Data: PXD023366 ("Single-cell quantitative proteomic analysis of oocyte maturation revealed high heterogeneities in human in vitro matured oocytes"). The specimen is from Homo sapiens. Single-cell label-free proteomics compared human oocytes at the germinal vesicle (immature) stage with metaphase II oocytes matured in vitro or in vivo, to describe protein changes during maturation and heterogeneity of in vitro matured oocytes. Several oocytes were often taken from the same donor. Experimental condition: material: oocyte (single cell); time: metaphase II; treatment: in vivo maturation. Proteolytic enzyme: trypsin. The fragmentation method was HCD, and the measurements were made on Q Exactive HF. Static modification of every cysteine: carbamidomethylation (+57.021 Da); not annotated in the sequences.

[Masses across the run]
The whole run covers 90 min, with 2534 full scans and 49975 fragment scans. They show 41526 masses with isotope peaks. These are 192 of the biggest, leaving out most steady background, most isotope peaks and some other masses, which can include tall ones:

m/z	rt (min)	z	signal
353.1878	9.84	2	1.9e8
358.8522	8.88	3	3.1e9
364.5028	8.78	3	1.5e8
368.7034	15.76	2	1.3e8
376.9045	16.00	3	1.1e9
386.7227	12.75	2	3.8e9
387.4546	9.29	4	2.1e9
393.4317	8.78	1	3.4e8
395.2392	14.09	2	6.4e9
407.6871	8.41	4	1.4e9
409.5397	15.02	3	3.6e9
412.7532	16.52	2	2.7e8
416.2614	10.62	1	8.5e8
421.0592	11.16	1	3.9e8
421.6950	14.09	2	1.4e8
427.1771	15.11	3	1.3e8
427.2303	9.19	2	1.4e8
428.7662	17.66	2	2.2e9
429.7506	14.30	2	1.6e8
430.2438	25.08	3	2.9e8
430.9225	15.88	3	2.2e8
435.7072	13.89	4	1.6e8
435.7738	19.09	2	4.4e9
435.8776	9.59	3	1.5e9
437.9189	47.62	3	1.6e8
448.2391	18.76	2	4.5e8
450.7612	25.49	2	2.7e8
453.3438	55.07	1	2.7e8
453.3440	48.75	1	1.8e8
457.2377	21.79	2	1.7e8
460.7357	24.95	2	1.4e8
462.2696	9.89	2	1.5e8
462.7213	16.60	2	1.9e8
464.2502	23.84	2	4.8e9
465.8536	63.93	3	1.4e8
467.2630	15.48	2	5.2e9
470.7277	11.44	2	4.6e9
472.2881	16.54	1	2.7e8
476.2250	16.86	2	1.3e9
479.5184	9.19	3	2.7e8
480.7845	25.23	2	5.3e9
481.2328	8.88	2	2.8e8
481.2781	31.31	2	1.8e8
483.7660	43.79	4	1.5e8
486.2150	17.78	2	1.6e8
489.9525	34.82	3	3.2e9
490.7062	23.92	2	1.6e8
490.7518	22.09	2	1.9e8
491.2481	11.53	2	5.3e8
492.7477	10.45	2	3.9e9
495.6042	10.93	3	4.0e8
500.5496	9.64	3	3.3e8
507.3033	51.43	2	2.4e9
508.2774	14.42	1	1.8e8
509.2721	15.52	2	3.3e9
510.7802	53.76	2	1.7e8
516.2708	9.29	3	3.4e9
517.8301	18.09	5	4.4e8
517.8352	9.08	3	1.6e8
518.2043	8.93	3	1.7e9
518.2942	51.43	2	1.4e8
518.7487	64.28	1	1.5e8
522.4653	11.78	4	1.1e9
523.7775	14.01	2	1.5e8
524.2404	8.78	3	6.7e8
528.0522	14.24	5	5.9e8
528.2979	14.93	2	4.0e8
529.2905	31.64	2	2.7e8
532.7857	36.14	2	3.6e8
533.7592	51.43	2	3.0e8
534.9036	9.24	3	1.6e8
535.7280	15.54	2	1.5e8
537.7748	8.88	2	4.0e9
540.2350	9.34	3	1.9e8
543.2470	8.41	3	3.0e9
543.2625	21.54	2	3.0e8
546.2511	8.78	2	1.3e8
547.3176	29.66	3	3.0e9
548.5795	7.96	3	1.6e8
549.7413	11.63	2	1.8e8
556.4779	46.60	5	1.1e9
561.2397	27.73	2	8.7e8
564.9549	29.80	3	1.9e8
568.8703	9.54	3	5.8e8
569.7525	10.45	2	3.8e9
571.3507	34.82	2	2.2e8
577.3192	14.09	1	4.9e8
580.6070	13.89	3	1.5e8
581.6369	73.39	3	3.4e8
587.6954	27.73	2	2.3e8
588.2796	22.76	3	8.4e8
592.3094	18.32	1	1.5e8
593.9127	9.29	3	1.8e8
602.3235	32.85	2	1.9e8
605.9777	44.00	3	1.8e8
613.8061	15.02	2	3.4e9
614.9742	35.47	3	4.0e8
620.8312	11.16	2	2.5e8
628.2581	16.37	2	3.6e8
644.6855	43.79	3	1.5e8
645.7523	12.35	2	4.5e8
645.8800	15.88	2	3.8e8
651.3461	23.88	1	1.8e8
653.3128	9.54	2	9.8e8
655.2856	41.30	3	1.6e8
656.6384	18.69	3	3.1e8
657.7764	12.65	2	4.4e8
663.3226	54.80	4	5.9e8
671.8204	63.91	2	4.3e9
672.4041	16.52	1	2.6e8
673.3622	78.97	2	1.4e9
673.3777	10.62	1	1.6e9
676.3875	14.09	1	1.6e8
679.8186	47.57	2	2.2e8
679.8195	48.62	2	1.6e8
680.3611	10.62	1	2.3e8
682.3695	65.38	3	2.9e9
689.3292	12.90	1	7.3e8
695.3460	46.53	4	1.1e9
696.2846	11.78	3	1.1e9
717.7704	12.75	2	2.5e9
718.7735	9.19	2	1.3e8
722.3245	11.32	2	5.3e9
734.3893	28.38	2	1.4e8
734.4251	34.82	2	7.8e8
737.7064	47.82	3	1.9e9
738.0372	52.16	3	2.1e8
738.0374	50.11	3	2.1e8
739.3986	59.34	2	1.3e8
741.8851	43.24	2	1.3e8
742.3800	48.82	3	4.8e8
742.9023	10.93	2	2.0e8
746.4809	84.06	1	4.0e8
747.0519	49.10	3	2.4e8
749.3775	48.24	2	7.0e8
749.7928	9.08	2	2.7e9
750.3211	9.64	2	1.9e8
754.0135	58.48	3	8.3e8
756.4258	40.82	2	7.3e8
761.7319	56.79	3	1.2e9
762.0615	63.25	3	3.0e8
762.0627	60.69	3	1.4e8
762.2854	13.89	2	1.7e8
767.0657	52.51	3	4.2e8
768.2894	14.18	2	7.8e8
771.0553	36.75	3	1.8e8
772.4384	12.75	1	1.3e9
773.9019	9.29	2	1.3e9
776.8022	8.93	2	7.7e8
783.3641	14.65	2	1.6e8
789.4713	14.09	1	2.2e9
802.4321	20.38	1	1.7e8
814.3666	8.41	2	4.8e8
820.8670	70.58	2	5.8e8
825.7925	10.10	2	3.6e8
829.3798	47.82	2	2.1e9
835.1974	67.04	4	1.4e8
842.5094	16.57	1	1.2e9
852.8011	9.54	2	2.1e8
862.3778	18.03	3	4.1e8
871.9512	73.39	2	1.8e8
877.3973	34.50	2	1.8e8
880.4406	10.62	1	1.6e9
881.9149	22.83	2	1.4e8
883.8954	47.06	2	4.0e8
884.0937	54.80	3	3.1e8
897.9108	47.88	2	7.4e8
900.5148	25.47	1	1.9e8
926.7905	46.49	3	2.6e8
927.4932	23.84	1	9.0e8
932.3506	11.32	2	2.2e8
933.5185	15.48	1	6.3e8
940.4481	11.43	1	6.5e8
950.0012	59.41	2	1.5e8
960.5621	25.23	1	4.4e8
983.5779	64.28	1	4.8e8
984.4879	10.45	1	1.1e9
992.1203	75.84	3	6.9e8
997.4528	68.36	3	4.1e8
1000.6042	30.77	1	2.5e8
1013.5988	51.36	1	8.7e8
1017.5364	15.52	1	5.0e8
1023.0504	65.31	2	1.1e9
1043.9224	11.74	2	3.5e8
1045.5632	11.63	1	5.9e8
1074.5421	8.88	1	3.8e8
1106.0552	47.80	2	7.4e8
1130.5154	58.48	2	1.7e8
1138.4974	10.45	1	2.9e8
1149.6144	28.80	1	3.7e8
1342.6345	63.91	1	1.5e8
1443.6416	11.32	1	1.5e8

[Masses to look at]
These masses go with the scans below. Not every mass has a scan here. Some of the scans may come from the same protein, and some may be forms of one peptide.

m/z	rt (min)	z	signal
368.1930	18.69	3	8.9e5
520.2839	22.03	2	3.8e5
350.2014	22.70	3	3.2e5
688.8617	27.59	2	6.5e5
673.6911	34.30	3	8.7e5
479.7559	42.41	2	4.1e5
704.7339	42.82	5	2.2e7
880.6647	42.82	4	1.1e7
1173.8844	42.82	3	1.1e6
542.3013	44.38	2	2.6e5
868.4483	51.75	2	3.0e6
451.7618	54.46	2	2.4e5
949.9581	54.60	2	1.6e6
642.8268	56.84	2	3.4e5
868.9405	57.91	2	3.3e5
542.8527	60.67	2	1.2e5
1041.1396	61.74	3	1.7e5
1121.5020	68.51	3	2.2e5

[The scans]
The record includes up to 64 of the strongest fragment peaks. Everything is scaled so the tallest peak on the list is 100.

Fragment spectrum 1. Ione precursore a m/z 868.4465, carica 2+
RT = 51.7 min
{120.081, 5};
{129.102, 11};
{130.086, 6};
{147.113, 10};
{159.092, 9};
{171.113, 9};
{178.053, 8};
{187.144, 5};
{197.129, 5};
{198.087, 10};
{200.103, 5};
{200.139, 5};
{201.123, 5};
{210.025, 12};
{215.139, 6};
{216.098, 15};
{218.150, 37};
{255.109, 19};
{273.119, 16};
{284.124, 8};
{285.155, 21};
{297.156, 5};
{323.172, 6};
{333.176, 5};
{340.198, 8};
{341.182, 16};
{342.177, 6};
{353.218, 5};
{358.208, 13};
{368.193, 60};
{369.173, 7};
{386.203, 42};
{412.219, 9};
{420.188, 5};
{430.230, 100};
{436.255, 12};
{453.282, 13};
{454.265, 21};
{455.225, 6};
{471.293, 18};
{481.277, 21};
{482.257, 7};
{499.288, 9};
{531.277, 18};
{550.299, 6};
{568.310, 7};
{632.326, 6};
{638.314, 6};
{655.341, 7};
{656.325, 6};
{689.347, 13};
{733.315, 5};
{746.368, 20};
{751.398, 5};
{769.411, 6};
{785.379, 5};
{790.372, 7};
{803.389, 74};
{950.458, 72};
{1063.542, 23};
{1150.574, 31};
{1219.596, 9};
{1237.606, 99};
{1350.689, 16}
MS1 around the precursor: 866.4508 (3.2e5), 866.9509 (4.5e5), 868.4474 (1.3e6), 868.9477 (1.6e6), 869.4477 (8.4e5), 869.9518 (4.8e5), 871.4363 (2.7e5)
Peak annotations: 147.113 y1 | 218.150 y2 | 333.176 y3 | 430.230 y4 | 531.277 y5 | 632.326 y6 | 689.347 y7 | 746.368 y8 | 803.389 y9 | 950.458 y10 | 1063.542 y11 | 1150.574 y12 | 1237.606 y13 | 1350.689 y14 | 171.113 b2 | 285.155 b3 | 386.203 b4 | 499.288 b5 | 129.102 y1-H2O | 130.086 y1-NH3 | 200.139 y2-H2O | 201.123 y2-NH3 | 412.219 y4-H2O | 785.379 y9-H2O | 1219.596 y13-H2O | 368.193 b4-H2O | 369.173 b4-NH3 | 481.277 b5-H2O | 482.257 b5-NH3 | 568.310 b6-H2O | 655.341 b7-H2O | 656.325 b7-NH3 | 769.411 b8-NH3 | 358.208 a4 | 471.293 a5 | 187.144 internal-TI-CO | 197.129 internal-TI-H2O | 198.087 internal-NT-H2O | 215.139 internal-TI | 216.098 internal-NT | 255.109 internal-GNT-H2O | 273.119 internal-GNT | 284.124 internal-PDA | 120.081 imm. F
Best candidate: LGNTISSLFGGGTTPDAK (confidence 99%)
From: Hypoxia up-regulated protein 1 (HYOU1, Q9Y4L1)

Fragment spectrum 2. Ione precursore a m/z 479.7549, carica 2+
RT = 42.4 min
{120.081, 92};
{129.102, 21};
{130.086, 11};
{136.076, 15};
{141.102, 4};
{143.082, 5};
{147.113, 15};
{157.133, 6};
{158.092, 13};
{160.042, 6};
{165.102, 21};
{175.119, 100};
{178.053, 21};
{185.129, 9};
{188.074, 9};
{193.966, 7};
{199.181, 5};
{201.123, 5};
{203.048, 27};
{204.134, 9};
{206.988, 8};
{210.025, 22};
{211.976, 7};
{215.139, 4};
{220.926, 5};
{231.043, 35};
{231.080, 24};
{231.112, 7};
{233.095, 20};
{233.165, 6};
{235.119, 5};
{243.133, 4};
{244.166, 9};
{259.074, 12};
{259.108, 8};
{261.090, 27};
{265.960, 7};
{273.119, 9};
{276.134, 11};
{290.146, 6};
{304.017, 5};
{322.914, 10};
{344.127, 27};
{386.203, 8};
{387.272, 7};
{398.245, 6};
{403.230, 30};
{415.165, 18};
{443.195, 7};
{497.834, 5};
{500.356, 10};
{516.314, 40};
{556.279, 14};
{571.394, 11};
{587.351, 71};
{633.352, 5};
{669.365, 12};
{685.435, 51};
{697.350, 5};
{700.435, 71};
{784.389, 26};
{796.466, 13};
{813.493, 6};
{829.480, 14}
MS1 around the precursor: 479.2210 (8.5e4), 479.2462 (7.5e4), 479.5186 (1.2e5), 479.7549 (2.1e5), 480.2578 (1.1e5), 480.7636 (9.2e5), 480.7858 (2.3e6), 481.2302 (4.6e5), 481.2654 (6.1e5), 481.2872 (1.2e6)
Peak annotations: 175.119 y1 | 290.146 y2 | 403.230 y3 | 516.314 y4 | 587.351 y5 | 700.435 y6 | 259.074 b2 | 443.195 b4 | 556.279 b5 | 669.365 b6 | 784.389 b7 | 158.092 y1-NH3 | 273.119 y2-NH3 | 386.203 y3-NH3 | 231.080 a2
Best candidate: M[Oxidation]E[Dehydrated]LAILDR (confidence 90%)
From: Cyclin-I2 (CCNI2, Q6ZMN8)

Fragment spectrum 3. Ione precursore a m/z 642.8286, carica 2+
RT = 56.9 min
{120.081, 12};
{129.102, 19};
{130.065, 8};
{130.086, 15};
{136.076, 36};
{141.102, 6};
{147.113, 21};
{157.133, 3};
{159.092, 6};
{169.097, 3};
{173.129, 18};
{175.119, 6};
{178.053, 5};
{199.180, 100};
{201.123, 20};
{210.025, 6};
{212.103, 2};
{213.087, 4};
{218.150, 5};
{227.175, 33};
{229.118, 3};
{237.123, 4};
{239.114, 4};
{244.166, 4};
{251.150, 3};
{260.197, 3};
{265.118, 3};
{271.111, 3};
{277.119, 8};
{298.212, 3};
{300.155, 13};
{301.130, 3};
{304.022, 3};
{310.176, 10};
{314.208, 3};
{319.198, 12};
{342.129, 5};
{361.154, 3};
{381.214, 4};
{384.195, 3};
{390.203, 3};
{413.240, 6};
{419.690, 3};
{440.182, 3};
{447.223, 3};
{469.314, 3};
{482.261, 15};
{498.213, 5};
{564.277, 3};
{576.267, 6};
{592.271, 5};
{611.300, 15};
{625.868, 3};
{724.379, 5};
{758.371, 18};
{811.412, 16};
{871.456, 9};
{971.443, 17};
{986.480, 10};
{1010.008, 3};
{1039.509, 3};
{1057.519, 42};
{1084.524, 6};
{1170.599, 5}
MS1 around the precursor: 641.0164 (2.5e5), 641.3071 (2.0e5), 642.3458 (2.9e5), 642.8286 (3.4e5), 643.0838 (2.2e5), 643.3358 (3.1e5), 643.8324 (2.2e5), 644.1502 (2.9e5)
Peak annotations: 175.119 y1 | 498.213 y3 | 611.300 y4 | 724.379 y5 | 811.412 y6 | 971.443 y7 | 1084.524 y8 | 201.123 b2 | 314.208 b3 | 173.129 a2 | 361.154 internal-LCS | 136.076 imm. Y
Best candidate: SLLCSLICYR (confidence 99%)
From: Serine/threonine-protein kinase 31 (STK31, Q9BXU1)

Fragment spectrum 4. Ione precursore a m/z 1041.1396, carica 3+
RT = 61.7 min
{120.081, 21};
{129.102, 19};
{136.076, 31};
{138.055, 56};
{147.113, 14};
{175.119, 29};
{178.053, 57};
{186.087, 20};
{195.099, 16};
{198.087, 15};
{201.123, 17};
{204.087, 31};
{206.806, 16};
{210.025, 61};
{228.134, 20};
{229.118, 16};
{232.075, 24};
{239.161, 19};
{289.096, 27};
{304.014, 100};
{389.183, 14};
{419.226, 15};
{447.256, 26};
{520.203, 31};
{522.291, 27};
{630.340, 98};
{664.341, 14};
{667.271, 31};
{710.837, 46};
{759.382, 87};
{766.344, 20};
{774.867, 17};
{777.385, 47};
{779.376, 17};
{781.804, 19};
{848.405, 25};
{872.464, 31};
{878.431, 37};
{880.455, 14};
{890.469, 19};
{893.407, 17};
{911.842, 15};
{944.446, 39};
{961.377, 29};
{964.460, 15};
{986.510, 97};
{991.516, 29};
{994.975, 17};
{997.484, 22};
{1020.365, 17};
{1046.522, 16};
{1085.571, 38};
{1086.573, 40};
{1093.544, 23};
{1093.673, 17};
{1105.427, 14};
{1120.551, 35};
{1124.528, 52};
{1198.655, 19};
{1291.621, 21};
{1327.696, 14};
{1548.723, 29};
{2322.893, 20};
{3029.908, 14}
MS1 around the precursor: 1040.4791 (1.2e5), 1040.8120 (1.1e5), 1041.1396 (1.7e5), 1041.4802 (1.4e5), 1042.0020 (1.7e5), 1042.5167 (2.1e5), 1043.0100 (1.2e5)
Peak annotations: 175.119 y1 | 630.340 y5 | 759.382 y6 | 872.464 y7 | 986.510 y8 | 1085.571 y9 | 1198.655 y10 | 1327.696 y11 | 944.446 y24^3 | 232.075 b2 | 289.096 b3 | 781.804 b14^2 | 961.377 b17^2 | 120.081 imm. F | 1086.573 y9+i
Best candidate: ACGFCQSTTGHEPEMVELVNIEPVCVR with an M+2 precursor (confidence 90%)
From: Phospholipase DDHD1 (DDHD1, Q8NEL9)

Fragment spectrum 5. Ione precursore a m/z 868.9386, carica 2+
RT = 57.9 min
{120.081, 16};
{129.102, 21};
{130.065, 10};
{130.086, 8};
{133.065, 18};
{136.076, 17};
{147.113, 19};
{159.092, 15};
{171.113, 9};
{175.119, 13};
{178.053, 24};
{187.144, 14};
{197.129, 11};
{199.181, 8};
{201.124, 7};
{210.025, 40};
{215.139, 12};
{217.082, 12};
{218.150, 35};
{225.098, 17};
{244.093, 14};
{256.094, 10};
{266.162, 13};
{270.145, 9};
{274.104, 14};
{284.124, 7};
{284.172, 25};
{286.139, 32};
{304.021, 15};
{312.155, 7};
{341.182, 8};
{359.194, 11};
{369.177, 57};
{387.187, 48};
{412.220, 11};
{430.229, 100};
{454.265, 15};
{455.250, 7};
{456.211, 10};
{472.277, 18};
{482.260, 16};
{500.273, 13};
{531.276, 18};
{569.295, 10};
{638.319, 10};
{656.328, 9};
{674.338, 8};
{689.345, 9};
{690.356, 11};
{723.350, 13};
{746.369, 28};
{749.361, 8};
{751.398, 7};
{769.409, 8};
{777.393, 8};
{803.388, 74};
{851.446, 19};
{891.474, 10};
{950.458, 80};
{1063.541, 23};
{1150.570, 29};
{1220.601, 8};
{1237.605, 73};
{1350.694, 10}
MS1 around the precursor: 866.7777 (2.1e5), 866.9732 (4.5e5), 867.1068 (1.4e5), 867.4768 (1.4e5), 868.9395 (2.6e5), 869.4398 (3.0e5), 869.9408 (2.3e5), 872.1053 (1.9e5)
Against scan 1, this peptide measures about 0.98 Da heavier. The peaks in common include that scan's y7, y8, y9, y10, y11, y12, y13 and y14. Shifted by that mass: scan 1's b3 to 286.139, b4 to 387.187, b5 to 500.273.
Peak annotations: 147.113 y1 | 218.150 y2 | 430.229 y4 | 531.276 y5 | 689.345 y7 | 746.369 y8 | 803.388 y9 | 950.458 y10 | 1063.541 y11 | 1150.570 y12 | 1237.605 y13 | 1350.694 y14 | 171.113 b2 | 286.139 b3 | 387.187 b4 | 500.273 b5 | 674.338 b7 | 129.102 y1-H2O | 130.086 y1-NH3 | 201.124 y2-NH3 | 412.220 y4-H2O | 369.177 b4-H2O | 482.260 b5-H2O | 569.295 b6-H2O | 656.328 b7-H2O | 769.409 b8-H2O | 359.194 a4 | 472.277 a5 | 187.144 internal-TI-CO | 197.129 internal-TI-H2O | 215.139 internal-TI | 217.082 internal-N[Deamidated]T | 256.094 internal-GN[Deamidated]T-H2O | 274.104 internal-GN[Deamidated]T | 284.124 internal-PDA | 120.081 imm. F
Best candidate: LGN[Deamidated]TISSLFGGGTTPDAK (confidence 99%)
From: Hypoxia up-regulated protein 1 (HYOU1, Q9Y4L1)

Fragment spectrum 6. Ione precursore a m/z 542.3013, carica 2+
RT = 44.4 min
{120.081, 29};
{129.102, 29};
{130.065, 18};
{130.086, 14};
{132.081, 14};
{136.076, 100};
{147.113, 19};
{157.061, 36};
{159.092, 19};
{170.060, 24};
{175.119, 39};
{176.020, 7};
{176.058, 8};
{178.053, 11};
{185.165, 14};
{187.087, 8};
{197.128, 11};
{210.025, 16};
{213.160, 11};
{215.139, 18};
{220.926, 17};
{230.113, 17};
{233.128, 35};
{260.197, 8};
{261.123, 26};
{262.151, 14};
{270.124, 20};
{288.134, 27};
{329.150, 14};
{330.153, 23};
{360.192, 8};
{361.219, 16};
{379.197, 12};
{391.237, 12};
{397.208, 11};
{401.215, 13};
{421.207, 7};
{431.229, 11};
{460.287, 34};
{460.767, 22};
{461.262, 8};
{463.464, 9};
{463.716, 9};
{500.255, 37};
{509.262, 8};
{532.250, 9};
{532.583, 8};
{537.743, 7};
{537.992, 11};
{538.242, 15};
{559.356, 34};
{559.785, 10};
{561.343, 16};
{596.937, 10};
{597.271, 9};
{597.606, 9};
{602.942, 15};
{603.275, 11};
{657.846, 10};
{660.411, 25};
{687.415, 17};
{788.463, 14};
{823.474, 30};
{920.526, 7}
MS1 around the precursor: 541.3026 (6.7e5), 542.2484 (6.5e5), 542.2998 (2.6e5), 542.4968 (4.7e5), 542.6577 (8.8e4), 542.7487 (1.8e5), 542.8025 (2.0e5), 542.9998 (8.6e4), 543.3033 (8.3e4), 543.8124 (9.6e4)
Peak annotations: 147.113 y1 | 260.197 y2 | 391.237 y3 | 561.343 y5 | 660.411 y6 | 823.474 y7 | 920.526 y8 | 460.767 y8^2 | 261.123 b2 | 129.102 y1-H2O | 130.086 y1-NH3 | 233.128 a2 | 360.192 internal-PYV | 431.229 internal-PYVA | 136.076 imm. Y
Best candidate: YPYVAVMLK (confidence 99%)
From: COMM domain-containing protein 6 (COMMD6, Q7Z4G1)

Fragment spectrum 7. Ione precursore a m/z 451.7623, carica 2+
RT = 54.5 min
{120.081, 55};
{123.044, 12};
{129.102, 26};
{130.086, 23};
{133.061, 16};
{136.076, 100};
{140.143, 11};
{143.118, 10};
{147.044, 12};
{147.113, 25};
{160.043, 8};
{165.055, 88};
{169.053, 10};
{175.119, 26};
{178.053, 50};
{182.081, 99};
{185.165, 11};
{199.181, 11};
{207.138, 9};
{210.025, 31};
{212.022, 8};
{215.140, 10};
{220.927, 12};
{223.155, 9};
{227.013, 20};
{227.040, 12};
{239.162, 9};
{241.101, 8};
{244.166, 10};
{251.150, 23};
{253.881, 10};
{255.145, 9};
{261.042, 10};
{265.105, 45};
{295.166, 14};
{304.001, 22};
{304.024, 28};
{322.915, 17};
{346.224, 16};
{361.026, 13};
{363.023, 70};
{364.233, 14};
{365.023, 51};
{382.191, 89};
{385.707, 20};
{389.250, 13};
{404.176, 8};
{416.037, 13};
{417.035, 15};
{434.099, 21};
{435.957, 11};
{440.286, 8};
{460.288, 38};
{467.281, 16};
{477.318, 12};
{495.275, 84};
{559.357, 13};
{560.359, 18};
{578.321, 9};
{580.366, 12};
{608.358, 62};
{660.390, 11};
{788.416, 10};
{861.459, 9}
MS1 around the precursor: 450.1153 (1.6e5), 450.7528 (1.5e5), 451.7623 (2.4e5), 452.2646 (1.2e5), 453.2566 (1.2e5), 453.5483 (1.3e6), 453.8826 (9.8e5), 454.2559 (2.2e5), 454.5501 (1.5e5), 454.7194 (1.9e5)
Peak annotations: 182.081 y1 | 295.166 y2 | 382.191 b3 | 495.275 b4 | 608.358 b5 | 467.281 a4 | 580.366 a5 | 364.233 internal-IHI | 477.318 internal-IHIL | 136.076 imm. Y
Best candidate: MIHILLY (confidence 90%)
From: 26S proteasome non-ATPase regulatory subunit 10 (PSMD10, O75832)

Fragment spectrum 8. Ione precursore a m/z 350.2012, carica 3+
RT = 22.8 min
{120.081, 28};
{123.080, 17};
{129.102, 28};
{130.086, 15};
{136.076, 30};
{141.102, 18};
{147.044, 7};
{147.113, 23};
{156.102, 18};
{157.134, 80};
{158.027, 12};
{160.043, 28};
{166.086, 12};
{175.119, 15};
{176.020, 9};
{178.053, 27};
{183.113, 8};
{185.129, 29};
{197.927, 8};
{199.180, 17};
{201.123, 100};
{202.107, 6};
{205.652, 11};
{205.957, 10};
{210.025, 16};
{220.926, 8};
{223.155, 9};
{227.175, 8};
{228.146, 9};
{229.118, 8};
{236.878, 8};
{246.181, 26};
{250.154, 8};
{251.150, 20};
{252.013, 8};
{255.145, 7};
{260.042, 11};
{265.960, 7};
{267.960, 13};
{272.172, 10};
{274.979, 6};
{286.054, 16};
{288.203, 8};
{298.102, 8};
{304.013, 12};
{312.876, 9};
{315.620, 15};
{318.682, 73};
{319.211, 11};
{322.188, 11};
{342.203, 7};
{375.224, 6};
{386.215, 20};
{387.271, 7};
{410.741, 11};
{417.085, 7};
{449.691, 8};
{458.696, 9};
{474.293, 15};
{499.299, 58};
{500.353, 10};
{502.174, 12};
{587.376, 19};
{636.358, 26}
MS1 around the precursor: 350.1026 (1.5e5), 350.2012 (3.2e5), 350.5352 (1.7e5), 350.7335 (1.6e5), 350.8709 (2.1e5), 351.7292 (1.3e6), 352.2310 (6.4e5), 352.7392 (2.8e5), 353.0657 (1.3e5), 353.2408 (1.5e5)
Peak annotations: 175.119 y1 | 272.172 y2 | 386.215 y3 | 499.299 y4 | 250.154 y4^2 | 636.358 y5 | 318.682 y5^2 | 375.224 y6^2 | 410.741 y7^2 | 229.118 b2 | 255.145 y2-NH3 | 201.123 a2 | 322.188 internal-ALH
Best candidate: DIALHLNPR (confidence 98%)
From: Galectin-8 (LGALS8, O00214) (or a close relative)

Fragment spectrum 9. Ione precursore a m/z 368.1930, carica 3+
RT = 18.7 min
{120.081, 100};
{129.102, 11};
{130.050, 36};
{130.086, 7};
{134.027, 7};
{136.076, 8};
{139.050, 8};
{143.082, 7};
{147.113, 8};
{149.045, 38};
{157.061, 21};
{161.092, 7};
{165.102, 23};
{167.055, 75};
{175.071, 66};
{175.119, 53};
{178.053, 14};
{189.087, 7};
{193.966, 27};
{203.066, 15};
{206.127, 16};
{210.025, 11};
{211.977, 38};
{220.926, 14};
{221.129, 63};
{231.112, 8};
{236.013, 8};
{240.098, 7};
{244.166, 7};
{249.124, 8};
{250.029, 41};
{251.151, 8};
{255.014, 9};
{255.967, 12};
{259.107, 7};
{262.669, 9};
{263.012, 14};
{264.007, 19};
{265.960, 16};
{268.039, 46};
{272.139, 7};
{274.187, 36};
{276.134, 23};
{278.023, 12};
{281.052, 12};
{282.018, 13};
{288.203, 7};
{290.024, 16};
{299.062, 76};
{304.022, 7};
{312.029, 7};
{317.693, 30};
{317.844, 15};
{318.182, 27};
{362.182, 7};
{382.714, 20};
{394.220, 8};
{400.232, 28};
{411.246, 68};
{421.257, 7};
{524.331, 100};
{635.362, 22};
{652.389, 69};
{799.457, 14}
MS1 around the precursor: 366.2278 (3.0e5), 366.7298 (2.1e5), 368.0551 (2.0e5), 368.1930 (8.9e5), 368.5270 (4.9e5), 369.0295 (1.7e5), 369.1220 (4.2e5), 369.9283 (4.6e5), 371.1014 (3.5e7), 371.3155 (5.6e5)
Peak annotations: 175.119 y1 | 274.187 y2 | 411.246 y3 | 206.127 y3^2 | 524.331 y4 | 262.669 y4^2 | 652.389 y5 | 799.457 y6 | 400.232 y6^2 | 203.066 b2 | 394.220 y3-NH3 | 635.362 y5-NH3 | 318.182 y5-NH3^2 | 175.071 a2 | 161.092 internal-ST-CO | 189.087 internal-ST | 221.129 internal-TF-CO | 231.112 internal-TF-H2O | 249.124 internal-TF | 251.151 internal-LH | 276.134 internal-FQ | 120.081 imm. F
Best candidate: DSTFQLHVR (confidence 99%)
From: Zona pellucida sperm-binding protein 1 (ZP1, P60852)

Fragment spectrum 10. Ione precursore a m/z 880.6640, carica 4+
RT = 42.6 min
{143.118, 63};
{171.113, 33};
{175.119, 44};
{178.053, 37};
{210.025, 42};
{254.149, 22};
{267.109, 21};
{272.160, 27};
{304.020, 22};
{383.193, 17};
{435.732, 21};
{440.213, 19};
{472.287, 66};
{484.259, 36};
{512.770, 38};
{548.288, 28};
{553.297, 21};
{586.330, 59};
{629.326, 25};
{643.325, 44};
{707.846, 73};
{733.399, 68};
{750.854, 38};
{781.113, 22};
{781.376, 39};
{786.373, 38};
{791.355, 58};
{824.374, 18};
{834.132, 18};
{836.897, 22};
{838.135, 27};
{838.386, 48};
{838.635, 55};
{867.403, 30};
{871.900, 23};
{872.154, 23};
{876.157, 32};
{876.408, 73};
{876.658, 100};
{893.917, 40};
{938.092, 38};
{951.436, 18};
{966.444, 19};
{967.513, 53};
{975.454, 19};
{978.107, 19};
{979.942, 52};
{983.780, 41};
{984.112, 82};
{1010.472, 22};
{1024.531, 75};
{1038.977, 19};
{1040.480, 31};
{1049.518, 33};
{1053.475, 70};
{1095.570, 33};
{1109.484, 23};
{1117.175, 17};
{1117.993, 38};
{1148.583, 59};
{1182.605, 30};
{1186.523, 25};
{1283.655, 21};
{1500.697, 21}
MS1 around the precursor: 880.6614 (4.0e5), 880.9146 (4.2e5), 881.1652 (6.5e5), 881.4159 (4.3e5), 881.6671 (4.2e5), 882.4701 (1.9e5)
Peak annotations: 175.119 y1 | 472.287 y4 | 586.330 y5 | 733.399 y6 | 435.732 y7^2 | 967.513 y8 | 484.259 y8^2 | 1024.531 y9 | 512.770 y9^2 | 1095.570 y10 | 548.288 y10^2 | 1182.605 y11 | 1283.655 y12 | 1500.697 y14 | 750.854 y14^2 | 786.373 y15^2 | 836.897 y16^2 | 893.917 y17^2 | 951.436 y18^2 | 979.942 y19^2 | 1053.475 y20^2 | 1117.993 y21^2 | 1186.523 y22^2 | 791.355 y22^3 | 824.374 y23^3 | 938.092 y26^3 | 983.780 y27^3 | 1040.480 y29^3 | 1117.175 y31^3 | 838.135 y31^4 | 171.113 b2 | 272.160 b3 | 1049.518 b10 | 1148.583 b11 | 643.325 b12^2 | 707.846 b13^2 | 781.376 b14^2 | 867.403 b16^2 | 1010.472 b19^2 | 1038.977 b20^2 | 1109.484 y21-NH3^2 | 254.149 b3-H2O | 440.213 b5-H2O | 553.297 b6-H2O | 966.444 b18-NH3^2 | 143.118 a2 | 876.157 p-H2O^4 | 876.408 p-NH3^4 | 267.109 internal-HE | 838.386 y31^4+i | 838.635 y31^4+2i | 876.658 p-NH3^4+i | 984.112 y27^3+i
Best candidate: GLTEGLHGFHVHEFGDNTAGCTSAGPHFNPLSR (confidence 99%)
From: Superoxide dismutase [Cu-Zn] (SOD1, P00441)

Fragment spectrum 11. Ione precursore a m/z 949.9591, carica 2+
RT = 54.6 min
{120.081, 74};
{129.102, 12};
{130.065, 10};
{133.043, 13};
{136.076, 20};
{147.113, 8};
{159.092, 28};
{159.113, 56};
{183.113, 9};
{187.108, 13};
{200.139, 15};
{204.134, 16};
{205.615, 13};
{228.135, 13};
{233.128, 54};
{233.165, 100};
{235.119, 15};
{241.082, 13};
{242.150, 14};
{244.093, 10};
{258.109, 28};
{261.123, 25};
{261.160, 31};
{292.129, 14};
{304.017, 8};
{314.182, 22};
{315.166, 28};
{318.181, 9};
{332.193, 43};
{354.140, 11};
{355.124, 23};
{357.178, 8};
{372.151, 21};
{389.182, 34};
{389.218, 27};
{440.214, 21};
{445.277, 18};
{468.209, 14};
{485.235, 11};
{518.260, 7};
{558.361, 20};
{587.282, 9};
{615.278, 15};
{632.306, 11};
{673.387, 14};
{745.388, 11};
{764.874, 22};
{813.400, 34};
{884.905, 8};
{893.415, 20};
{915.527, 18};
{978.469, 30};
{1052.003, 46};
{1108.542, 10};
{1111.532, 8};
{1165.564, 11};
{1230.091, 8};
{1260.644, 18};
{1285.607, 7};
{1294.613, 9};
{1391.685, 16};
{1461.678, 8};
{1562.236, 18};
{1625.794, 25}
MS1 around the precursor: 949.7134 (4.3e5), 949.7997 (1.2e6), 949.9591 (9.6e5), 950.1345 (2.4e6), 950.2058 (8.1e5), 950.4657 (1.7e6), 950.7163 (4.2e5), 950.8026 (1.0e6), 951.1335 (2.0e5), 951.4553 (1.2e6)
Peak annotations: 147.113 y1 | 204.134 y2 | 332.193 y3 | 445.277 y4 | 558.361 y5 | 673.387 y6 | 915.527 y8 | 1260.644 y11 | 1391.685 y12 | 764.874 y13^2 | 1625.794 y14 | 813.400 y14^2 | 893.415 y15^2 | 129.102 y1-H2O | 187.108 y2-NH3 | 314.182 y3-H2O | 315.166 y3-NH3 | 884.905 y15-NH3^2 | 133.043 imm. C(cam)
Best candidate: ICPHMTEDNKDLIQGK (confidence 99%)
From: Protein disulfide-isomerase A3 (PDIA3, P30101)

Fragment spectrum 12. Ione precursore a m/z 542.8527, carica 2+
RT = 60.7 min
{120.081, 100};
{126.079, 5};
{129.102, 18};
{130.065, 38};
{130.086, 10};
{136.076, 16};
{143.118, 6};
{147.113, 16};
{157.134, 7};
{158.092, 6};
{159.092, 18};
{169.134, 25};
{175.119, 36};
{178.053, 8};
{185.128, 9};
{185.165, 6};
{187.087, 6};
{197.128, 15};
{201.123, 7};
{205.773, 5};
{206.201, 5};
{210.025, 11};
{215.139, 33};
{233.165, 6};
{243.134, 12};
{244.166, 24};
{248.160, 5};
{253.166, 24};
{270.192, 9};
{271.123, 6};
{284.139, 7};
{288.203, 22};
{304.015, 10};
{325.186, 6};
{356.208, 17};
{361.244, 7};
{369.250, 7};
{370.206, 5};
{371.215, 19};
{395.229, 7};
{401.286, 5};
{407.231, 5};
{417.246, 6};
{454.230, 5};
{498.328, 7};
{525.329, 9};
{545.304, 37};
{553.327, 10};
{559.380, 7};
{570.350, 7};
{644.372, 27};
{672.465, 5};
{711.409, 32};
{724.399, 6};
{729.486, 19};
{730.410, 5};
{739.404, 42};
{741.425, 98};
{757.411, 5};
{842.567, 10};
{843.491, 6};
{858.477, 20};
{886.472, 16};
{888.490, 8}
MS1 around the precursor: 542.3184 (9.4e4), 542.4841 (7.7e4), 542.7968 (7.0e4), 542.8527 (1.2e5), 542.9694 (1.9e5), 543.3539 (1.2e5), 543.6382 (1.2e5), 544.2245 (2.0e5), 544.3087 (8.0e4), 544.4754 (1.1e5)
Peak annotations: 147.113 y1 | 248.160 y2 | 361.244 y3 | 559.380 y5 | 672.465 y6 | 729.486 y7 | 842.567 y8 | 243.134 b2 | 129.102 y1-H2O | 130.086 y1-NH3 | 395.229 b4-H2O | 215.139 a2
Best candidate: ELIGLVVLTK (confidence 90%)
From: Piwi-like protein 1 (PIWIL1, Q96J94)
Likely interfering peptide: IRPWWFPVQELR (3+, m/z 542.97): 175.119 y1 | 270.192 b2 | 288.203 y2 | 417.246 y3 | 545.304 y4 | 553.327 b4 | 644.372 y5 | 739.404 b5 | 741.425 y6 | 886.472 b6 | 888.490 y7

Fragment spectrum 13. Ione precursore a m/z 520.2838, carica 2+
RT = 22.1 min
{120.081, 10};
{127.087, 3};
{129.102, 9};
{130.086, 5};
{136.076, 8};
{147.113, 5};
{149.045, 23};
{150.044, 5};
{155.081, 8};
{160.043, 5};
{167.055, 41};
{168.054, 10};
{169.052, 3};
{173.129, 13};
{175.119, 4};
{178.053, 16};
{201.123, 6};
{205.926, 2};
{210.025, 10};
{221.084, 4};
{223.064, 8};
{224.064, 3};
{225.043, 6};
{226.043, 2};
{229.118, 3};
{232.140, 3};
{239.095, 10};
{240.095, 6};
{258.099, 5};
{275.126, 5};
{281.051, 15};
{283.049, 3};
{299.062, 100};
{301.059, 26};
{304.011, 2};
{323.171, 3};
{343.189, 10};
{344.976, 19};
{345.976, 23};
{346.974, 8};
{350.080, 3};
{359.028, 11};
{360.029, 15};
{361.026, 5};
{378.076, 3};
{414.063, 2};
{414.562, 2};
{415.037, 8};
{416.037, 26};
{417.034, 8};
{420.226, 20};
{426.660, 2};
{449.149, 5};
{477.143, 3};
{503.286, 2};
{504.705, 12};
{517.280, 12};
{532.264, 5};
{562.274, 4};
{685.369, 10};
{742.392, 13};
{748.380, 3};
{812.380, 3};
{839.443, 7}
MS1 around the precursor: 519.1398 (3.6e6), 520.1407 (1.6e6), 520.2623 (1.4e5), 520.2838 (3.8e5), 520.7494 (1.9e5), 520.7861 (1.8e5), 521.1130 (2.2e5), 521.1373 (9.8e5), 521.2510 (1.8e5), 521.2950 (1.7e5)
Peak annotations: 147.113 y1 | 420.226 y3 | 517.280 y4 | 685.369 y6 | 343.189 y6^2 | 742.392 y7 | 839.443 y8 | 201.123 b2 | 129.102 y1-H2O | 130.086 y1-NH3 | 173.129 a2
Best candidate: SLPGPAPCLK (confidence 99%)
From: AMP deaminase 2 (AMPD2, Q01433)

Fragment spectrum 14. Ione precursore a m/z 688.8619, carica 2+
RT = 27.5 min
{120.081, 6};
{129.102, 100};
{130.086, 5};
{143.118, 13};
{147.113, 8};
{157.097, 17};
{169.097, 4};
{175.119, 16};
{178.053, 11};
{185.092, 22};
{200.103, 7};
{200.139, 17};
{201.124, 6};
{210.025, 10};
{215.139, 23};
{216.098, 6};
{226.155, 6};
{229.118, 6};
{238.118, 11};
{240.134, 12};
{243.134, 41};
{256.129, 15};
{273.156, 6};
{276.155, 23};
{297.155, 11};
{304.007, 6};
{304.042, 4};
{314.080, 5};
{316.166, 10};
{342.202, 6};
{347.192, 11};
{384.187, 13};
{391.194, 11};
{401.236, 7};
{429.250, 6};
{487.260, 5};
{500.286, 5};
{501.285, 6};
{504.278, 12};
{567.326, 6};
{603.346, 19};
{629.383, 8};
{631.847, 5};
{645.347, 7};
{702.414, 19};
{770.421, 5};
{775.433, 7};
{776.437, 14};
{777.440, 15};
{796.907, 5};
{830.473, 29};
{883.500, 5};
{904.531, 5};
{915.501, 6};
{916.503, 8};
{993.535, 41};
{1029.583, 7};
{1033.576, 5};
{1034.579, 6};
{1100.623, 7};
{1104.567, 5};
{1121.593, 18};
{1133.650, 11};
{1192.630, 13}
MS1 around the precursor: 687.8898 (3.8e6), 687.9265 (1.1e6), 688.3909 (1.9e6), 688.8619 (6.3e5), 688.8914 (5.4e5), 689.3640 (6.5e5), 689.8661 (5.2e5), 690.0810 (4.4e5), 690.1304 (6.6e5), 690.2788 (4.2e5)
Peak annotations: 175.119 y1 | 391.194 y3 | 504.278 y4 | 603.346 y5 | 702.414 y6 | 830.473 y7 | 993.535 y8 | 1121.593 y9 | 1192.630 y10 | 645.347 y11^2 | 185.092 b2 | 256.129 b3 | 384.187 b4 | 1104.567 y9-NH3 | 238.118 b3-H2O | 157.097 a2 | 297.155 internal-PAQ
Best candidate: SPAQYQVVLSER (confidence 99%)
From: Nicotinate phosphoribosyltransferase (NAPRT, Q6XQN6)

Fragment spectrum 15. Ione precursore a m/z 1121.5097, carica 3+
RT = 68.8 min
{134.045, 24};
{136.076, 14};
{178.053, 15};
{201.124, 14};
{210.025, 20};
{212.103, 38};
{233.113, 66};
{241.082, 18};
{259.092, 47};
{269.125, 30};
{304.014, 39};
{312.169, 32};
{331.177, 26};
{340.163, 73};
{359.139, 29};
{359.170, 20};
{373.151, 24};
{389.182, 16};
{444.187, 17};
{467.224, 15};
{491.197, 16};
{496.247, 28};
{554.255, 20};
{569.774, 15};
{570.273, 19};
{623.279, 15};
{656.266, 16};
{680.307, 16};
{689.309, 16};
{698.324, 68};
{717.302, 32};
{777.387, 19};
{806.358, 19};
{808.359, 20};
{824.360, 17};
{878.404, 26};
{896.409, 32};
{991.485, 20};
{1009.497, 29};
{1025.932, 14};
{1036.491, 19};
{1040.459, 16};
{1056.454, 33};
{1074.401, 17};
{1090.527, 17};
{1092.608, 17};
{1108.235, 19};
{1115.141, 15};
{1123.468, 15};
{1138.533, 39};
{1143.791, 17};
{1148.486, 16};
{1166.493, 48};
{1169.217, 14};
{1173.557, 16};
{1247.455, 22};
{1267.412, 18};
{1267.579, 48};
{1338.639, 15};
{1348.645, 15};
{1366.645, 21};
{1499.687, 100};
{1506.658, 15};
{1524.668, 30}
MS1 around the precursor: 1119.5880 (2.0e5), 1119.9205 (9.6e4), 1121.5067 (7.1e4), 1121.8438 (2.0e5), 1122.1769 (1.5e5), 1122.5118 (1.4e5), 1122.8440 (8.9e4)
Peak annotations: 134.045 y1 | 233.113 y2 | 491.197 y4 | 1499.687 y16 | 824.360 b8 | 1166.493 b12 | 1524.668 b16 | 1148.486 b12-H2O | 1506.658 b16-H2O | 212.103 internal-PGG | 269.125 internal-PGGG | 340.163 internal-PGGGA | 359.139 internal-GGM[Oxidation]P | 359.170 internal-PGGF | 467.224 internal-PPSGGA | 570.273 internal-PTIEE | 136.076 imm. Y
Best candidate: LYQSAGGM[Oxidation]PGGMPGGFPGGGAPPSGGASSGPTIEEVD (confidence 30%); or LYQSAGGMPGGM[Oxidation]PGGFPGGGAPPSGGASSGPTIEEVD (confidence 5%)
From: Heat shock cognate 71 kDa protein (HSPA8, P11142), if the peptide is right

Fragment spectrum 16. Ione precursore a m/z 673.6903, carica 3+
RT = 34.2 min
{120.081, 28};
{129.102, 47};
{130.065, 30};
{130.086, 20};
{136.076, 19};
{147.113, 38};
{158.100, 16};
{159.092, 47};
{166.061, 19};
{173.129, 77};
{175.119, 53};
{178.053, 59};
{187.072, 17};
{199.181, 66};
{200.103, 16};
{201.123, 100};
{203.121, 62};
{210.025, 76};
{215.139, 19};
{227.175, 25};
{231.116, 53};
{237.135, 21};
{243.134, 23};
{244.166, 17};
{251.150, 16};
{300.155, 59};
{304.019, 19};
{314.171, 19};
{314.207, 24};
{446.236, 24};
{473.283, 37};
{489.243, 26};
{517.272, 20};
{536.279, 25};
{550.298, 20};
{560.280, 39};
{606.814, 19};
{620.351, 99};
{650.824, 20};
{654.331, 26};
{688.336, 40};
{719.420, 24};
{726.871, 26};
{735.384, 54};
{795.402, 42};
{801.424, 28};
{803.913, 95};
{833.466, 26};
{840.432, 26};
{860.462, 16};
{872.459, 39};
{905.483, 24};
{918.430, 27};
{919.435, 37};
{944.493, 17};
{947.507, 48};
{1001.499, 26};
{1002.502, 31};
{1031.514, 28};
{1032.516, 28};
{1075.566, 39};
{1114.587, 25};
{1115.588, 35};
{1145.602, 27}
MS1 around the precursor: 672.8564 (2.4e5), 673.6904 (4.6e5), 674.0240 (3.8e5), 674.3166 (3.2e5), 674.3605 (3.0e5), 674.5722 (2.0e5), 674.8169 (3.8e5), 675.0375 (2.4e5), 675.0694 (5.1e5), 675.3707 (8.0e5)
Peak annotations: 175.119 y1 | 473.283 y4 | 620.351 y5 | 719.420 y6 | 833.466 y7 | 947.507 y8 | 1075.566 y9 | 606.814 y10^2 | 735.384 y13^2 | 803.913 y14^2 | 860.462 y15^2 | 187.072 b2 | 300.155 b3 | 550.298 b5 | 944.493 b9 | 650.824 b12^2 | 726.871 y13-NH3^2 | 795.402 y14-NH3^2 | 446.236 internal-FALN | 120.081 imm. F
Best candidate: ADIIHGSLHQNNVFALNR (confidence 99%)
From: Serine/threonine-protein kinase 31 (STK31, Q9BXU1)
Likely interfering peptide: MVLEALQAGEQR (2+, m/z 672.85): 231.116 b2 | 489.243 y4 | 560.280 y5 | 688.336 y6 | 801.424 y7 | 872.459 y8 | 1001.499 y9 | 1114.587 y10

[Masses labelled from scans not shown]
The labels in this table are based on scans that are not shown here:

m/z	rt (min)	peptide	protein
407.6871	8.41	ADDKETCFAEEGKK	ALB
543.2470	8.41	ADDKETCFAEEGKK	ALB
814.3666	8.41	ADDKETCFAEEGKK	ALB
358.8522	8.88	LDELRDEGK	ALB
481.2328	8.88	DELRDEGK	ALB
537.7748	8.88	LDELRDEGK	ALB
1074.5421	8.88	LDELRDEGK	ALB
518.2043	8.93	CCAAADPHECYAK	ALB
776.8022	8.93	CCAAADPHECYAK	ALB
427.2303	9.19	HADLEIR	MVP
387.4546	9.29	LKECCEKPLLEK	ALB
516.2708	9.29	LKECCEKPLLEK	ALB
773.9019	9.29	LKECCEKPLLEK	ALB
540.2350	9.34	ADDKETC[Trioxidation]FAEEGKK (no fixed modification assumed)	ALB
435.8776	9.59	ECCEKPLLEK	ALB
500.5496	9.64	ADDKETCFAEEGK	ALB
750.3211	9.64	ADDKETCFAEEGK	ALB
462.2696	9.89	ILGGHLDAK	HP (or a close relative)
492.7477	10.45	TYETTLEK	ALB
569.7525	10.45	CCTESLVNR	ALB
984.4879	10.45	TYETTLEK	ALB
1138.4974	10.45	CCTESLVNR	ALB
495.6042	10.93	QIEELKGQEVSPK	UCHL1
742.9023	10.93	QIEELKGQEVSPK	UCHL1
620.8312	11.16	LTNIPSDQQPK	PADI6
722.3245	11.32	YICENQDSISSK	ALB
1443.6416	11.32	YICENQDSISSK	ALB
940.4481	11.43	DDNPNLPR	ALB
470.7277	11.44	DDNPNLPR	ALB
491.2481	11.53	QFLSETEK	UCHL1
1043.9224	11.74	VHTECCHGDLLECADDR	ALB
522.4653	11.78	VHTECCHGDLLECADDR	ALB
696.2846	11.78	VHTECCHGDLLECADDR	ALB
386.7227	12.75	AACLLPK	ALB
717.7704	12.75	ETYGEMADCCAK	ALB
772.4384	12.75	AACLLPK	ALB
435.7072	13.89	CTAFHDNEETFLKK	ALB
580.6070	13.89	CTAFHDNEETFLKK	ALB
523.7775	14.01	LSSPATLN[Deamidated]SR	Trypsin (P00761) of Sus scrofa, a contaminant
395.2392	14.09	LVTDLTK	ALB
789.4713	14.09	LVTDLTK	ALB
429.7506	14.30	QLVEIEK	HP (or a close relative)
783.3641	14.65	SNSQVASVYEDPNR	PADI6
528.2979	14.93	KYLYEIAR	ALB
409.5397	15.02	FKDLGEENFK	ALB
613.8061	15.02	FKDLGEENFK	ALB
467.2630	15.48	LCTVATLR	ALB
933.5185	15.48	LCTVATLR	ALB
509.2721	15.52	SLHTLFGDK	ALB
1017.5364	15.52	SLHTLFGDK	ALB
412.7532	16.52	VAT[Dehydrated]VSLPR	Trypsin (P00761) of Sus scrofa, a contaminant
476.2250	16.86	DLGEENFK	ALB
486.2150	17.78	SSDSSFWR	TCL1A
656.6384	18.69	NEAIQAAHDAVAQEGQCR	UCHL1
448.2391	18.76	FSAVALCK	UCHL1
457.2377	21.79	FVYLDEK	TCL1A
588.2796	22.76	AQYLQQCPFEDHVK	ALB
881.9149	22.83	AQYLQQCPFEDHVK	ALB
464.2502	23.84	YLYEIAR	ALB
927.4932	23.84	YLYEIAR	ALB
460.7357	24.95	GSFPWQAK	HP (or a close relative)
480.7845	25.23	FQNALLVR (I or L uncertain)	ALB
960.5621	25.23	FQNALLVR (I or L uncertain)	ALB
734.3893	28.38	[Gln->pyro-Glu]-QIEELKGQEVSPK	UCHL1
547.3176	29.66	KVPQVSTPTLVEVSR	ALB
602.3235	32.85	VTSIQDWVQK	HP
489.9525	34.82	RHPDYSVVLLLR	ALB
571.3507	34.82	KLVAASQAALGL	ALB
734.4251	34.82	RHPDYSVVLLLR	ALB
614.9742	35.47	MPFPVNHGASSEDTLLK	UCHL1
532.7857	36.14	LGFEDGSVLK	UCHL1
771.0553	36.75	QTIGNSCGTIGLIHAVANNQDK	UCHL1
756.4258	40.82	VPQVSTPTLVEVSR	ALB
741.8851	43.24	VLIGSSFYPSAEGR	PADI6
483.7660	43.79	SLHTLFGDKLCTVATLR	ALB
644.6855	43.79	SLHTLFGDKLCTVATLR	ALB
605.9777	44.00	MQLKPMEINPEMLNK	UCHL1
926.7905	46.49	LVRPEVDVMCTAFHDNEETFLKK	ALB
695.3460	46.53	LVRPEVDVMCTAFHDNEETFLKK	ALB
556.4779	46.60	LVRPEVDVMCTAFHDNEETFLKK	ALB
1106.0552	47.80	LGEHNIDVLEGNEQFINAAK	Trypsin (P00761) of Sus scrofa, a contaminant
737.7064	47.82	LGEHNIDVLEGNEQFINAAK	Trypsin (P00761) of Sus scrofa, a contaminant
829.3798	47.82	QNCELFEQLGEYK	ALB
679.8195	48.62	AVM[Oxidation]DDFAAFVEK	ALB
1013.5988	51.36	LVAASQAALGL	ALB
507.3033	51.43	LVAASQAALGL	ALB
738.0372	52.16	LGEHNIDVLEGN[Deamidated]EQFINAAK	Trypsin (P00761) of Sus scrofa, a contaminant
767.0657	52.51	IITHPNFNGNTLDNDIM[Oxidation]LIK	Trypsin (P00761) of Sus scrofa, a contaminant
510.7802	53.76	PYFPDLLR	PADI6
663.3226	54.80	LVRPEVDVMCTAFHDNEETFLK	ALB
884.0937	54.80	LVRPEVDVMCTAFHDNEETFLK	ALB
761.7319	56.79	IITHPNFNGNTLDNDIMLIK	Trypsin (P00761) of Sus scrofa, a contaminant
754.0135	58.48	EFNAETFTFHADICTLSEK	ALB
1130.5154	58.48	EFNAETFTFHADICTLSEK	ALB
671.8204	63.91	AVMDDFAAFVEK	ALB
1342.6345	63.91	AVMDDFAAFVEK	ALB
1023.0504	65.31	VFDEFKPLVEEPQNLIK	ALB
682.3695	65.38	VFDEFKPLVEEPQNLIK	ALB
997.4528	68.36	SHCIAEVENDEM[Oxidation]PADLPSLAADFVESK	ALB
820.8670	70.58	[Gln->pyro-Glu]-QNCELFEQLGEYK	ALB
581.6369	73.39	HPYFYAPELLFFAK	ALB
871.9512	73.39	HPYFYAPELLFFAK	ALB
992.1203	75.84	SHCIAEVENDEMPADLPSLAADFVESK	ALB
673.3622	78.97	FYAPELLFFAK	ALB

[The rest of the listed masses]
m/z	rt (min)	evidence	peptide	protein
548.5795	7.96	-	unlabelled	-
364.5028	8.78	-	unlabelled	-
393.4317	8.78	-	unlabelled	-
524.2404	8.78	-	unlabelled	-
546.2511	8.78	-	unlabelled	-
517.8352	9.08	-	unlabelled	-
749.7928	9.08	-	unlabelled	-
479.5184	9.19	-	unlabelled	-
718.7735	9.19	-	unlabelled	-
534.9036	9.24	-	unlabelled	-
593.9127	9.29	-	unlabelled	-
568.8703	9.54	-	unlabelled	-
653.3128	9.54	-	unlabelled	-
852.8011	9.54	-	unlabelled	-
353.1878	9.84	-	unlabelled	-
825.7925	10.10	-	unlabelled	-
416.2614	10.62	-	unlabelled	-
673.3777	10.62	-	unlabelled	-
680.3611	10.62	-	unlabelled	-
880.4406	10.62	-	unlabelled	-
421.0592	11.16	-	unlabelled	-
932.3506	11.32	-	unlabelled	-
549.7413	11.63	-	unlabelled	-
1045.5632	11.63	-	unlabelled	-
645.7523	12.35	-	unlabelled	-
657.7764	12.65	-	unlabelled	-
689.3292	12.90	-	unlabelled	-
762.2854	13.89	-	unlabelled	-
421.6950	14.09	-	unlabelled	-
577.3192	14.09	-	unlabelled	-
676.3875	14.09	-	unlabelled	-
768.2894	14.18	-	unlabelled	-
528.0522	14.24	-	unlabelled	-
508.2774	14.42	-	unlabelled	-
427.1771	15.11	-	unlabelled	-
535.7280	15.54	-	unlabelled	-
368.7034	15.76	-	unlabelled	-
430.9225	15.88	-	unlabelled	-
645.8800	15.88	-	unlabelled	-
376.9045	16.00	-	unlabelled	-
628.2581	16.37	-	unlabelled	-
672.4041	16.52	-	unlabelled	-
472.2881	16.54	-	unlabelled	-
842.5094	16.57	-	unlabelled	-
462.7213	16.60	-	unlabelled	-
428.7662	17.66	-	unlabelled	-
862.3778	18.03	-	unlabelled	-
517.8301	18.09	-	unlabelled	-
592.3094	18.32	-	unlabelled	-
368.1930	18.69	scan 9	DSTFQLHVR	ZP1
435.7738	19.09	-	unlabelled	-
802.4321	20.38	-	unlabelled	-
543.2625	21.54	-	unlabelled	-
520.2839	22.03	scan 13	SLPGPAPCLK	AMPD2
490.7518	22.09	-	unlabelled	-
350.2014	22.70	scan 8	DIALHLNPR	LGALS8 (or a close relative)
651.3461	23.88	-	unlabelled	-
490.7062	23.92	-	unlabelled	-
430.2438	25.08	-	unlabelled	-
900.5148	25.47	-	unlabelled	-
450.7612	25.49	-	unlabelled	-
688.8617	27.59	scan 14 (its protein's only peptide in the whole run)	SPAQYQVVLSER	NAPRT (rests on one peptide)
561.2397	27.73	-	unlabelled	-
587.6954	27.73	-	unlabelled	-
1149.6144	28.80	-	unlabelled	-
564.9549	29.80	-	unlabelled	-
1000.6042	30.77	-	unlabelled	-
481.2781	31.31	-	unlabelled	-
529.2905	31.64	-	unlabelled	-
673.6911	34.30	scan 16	ADIIHGSLHQNNVFALNR	STK31
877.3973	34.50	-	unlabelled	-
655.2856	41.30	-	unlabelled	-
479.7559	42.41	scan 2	M[Oxidation]E[Dehydrated]LAILDR	CCNI2
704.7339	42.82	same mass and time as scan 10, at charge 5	GLTEGLHGFHVHEFGDNTAGCTSAGPHFNPLSR	SOD1
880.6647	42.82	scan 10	GLTEGLHGFHVHEFGDNTAGCTSAGPHFNPLSR	SOD1
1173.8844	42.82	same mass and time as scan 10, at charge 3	GLTEGLHGFHVHEFGDNTAGCTSAGPHFNPLSR	SOD1
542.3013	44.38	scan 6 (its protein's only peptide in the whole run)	YPYVAVMLK	COMMD6 (rests on one peptide)
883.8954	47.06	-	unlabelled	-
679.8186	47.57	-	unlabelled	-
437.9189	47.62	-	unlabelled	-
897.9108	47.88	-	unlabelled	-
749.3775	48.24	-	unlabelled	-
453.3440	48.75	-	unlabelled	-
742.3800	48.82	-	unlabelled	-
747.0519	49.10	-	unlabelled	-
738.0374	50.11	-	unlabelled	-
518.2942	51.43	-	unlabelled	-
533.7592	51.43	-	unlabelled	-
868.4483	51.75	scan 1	LGNTISSLFGGGTTPDAK	HYOU1
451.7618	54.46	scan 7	MIHILLY	PSMD10
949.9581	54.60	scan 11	ICPHMTEDNKDLIQGK	PDIA3
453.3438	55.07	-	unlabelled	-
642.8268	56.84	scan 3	SLLCSLICYR	STK31
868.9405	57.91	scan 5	LGN[Deamidated]TISSLFGGGTTPDAK	HYOU1
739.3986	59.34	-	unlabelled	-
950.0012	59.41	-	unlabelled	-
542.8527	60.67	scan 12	ELIGLVVLTK	PIWIL1
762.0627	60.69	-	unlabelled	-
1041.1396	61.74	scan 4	ACGFCQSTTGHEPEMVELVNIEPVCVR with an M+2 precursor	DDHD1
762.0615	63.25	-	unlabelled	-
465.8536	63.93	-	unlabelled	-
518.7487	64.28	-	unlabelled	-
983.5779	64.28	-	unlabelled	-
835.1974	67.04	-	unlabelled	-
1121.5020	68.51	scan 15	LYQSAGGM[Oxidation]PGGMPGGFPGGGAPPSGGASSGPTIEEVD (only a guess)	HSPA8, if the peptide is right
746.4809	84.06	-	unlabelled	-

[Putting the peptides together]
- Scans 3 and 16: 2 peptides of Serine/threonine-protein kinase 31 (STK31, Q9BXU1). These scans cover residues 848-865 and 949-958 of its 1019 residues.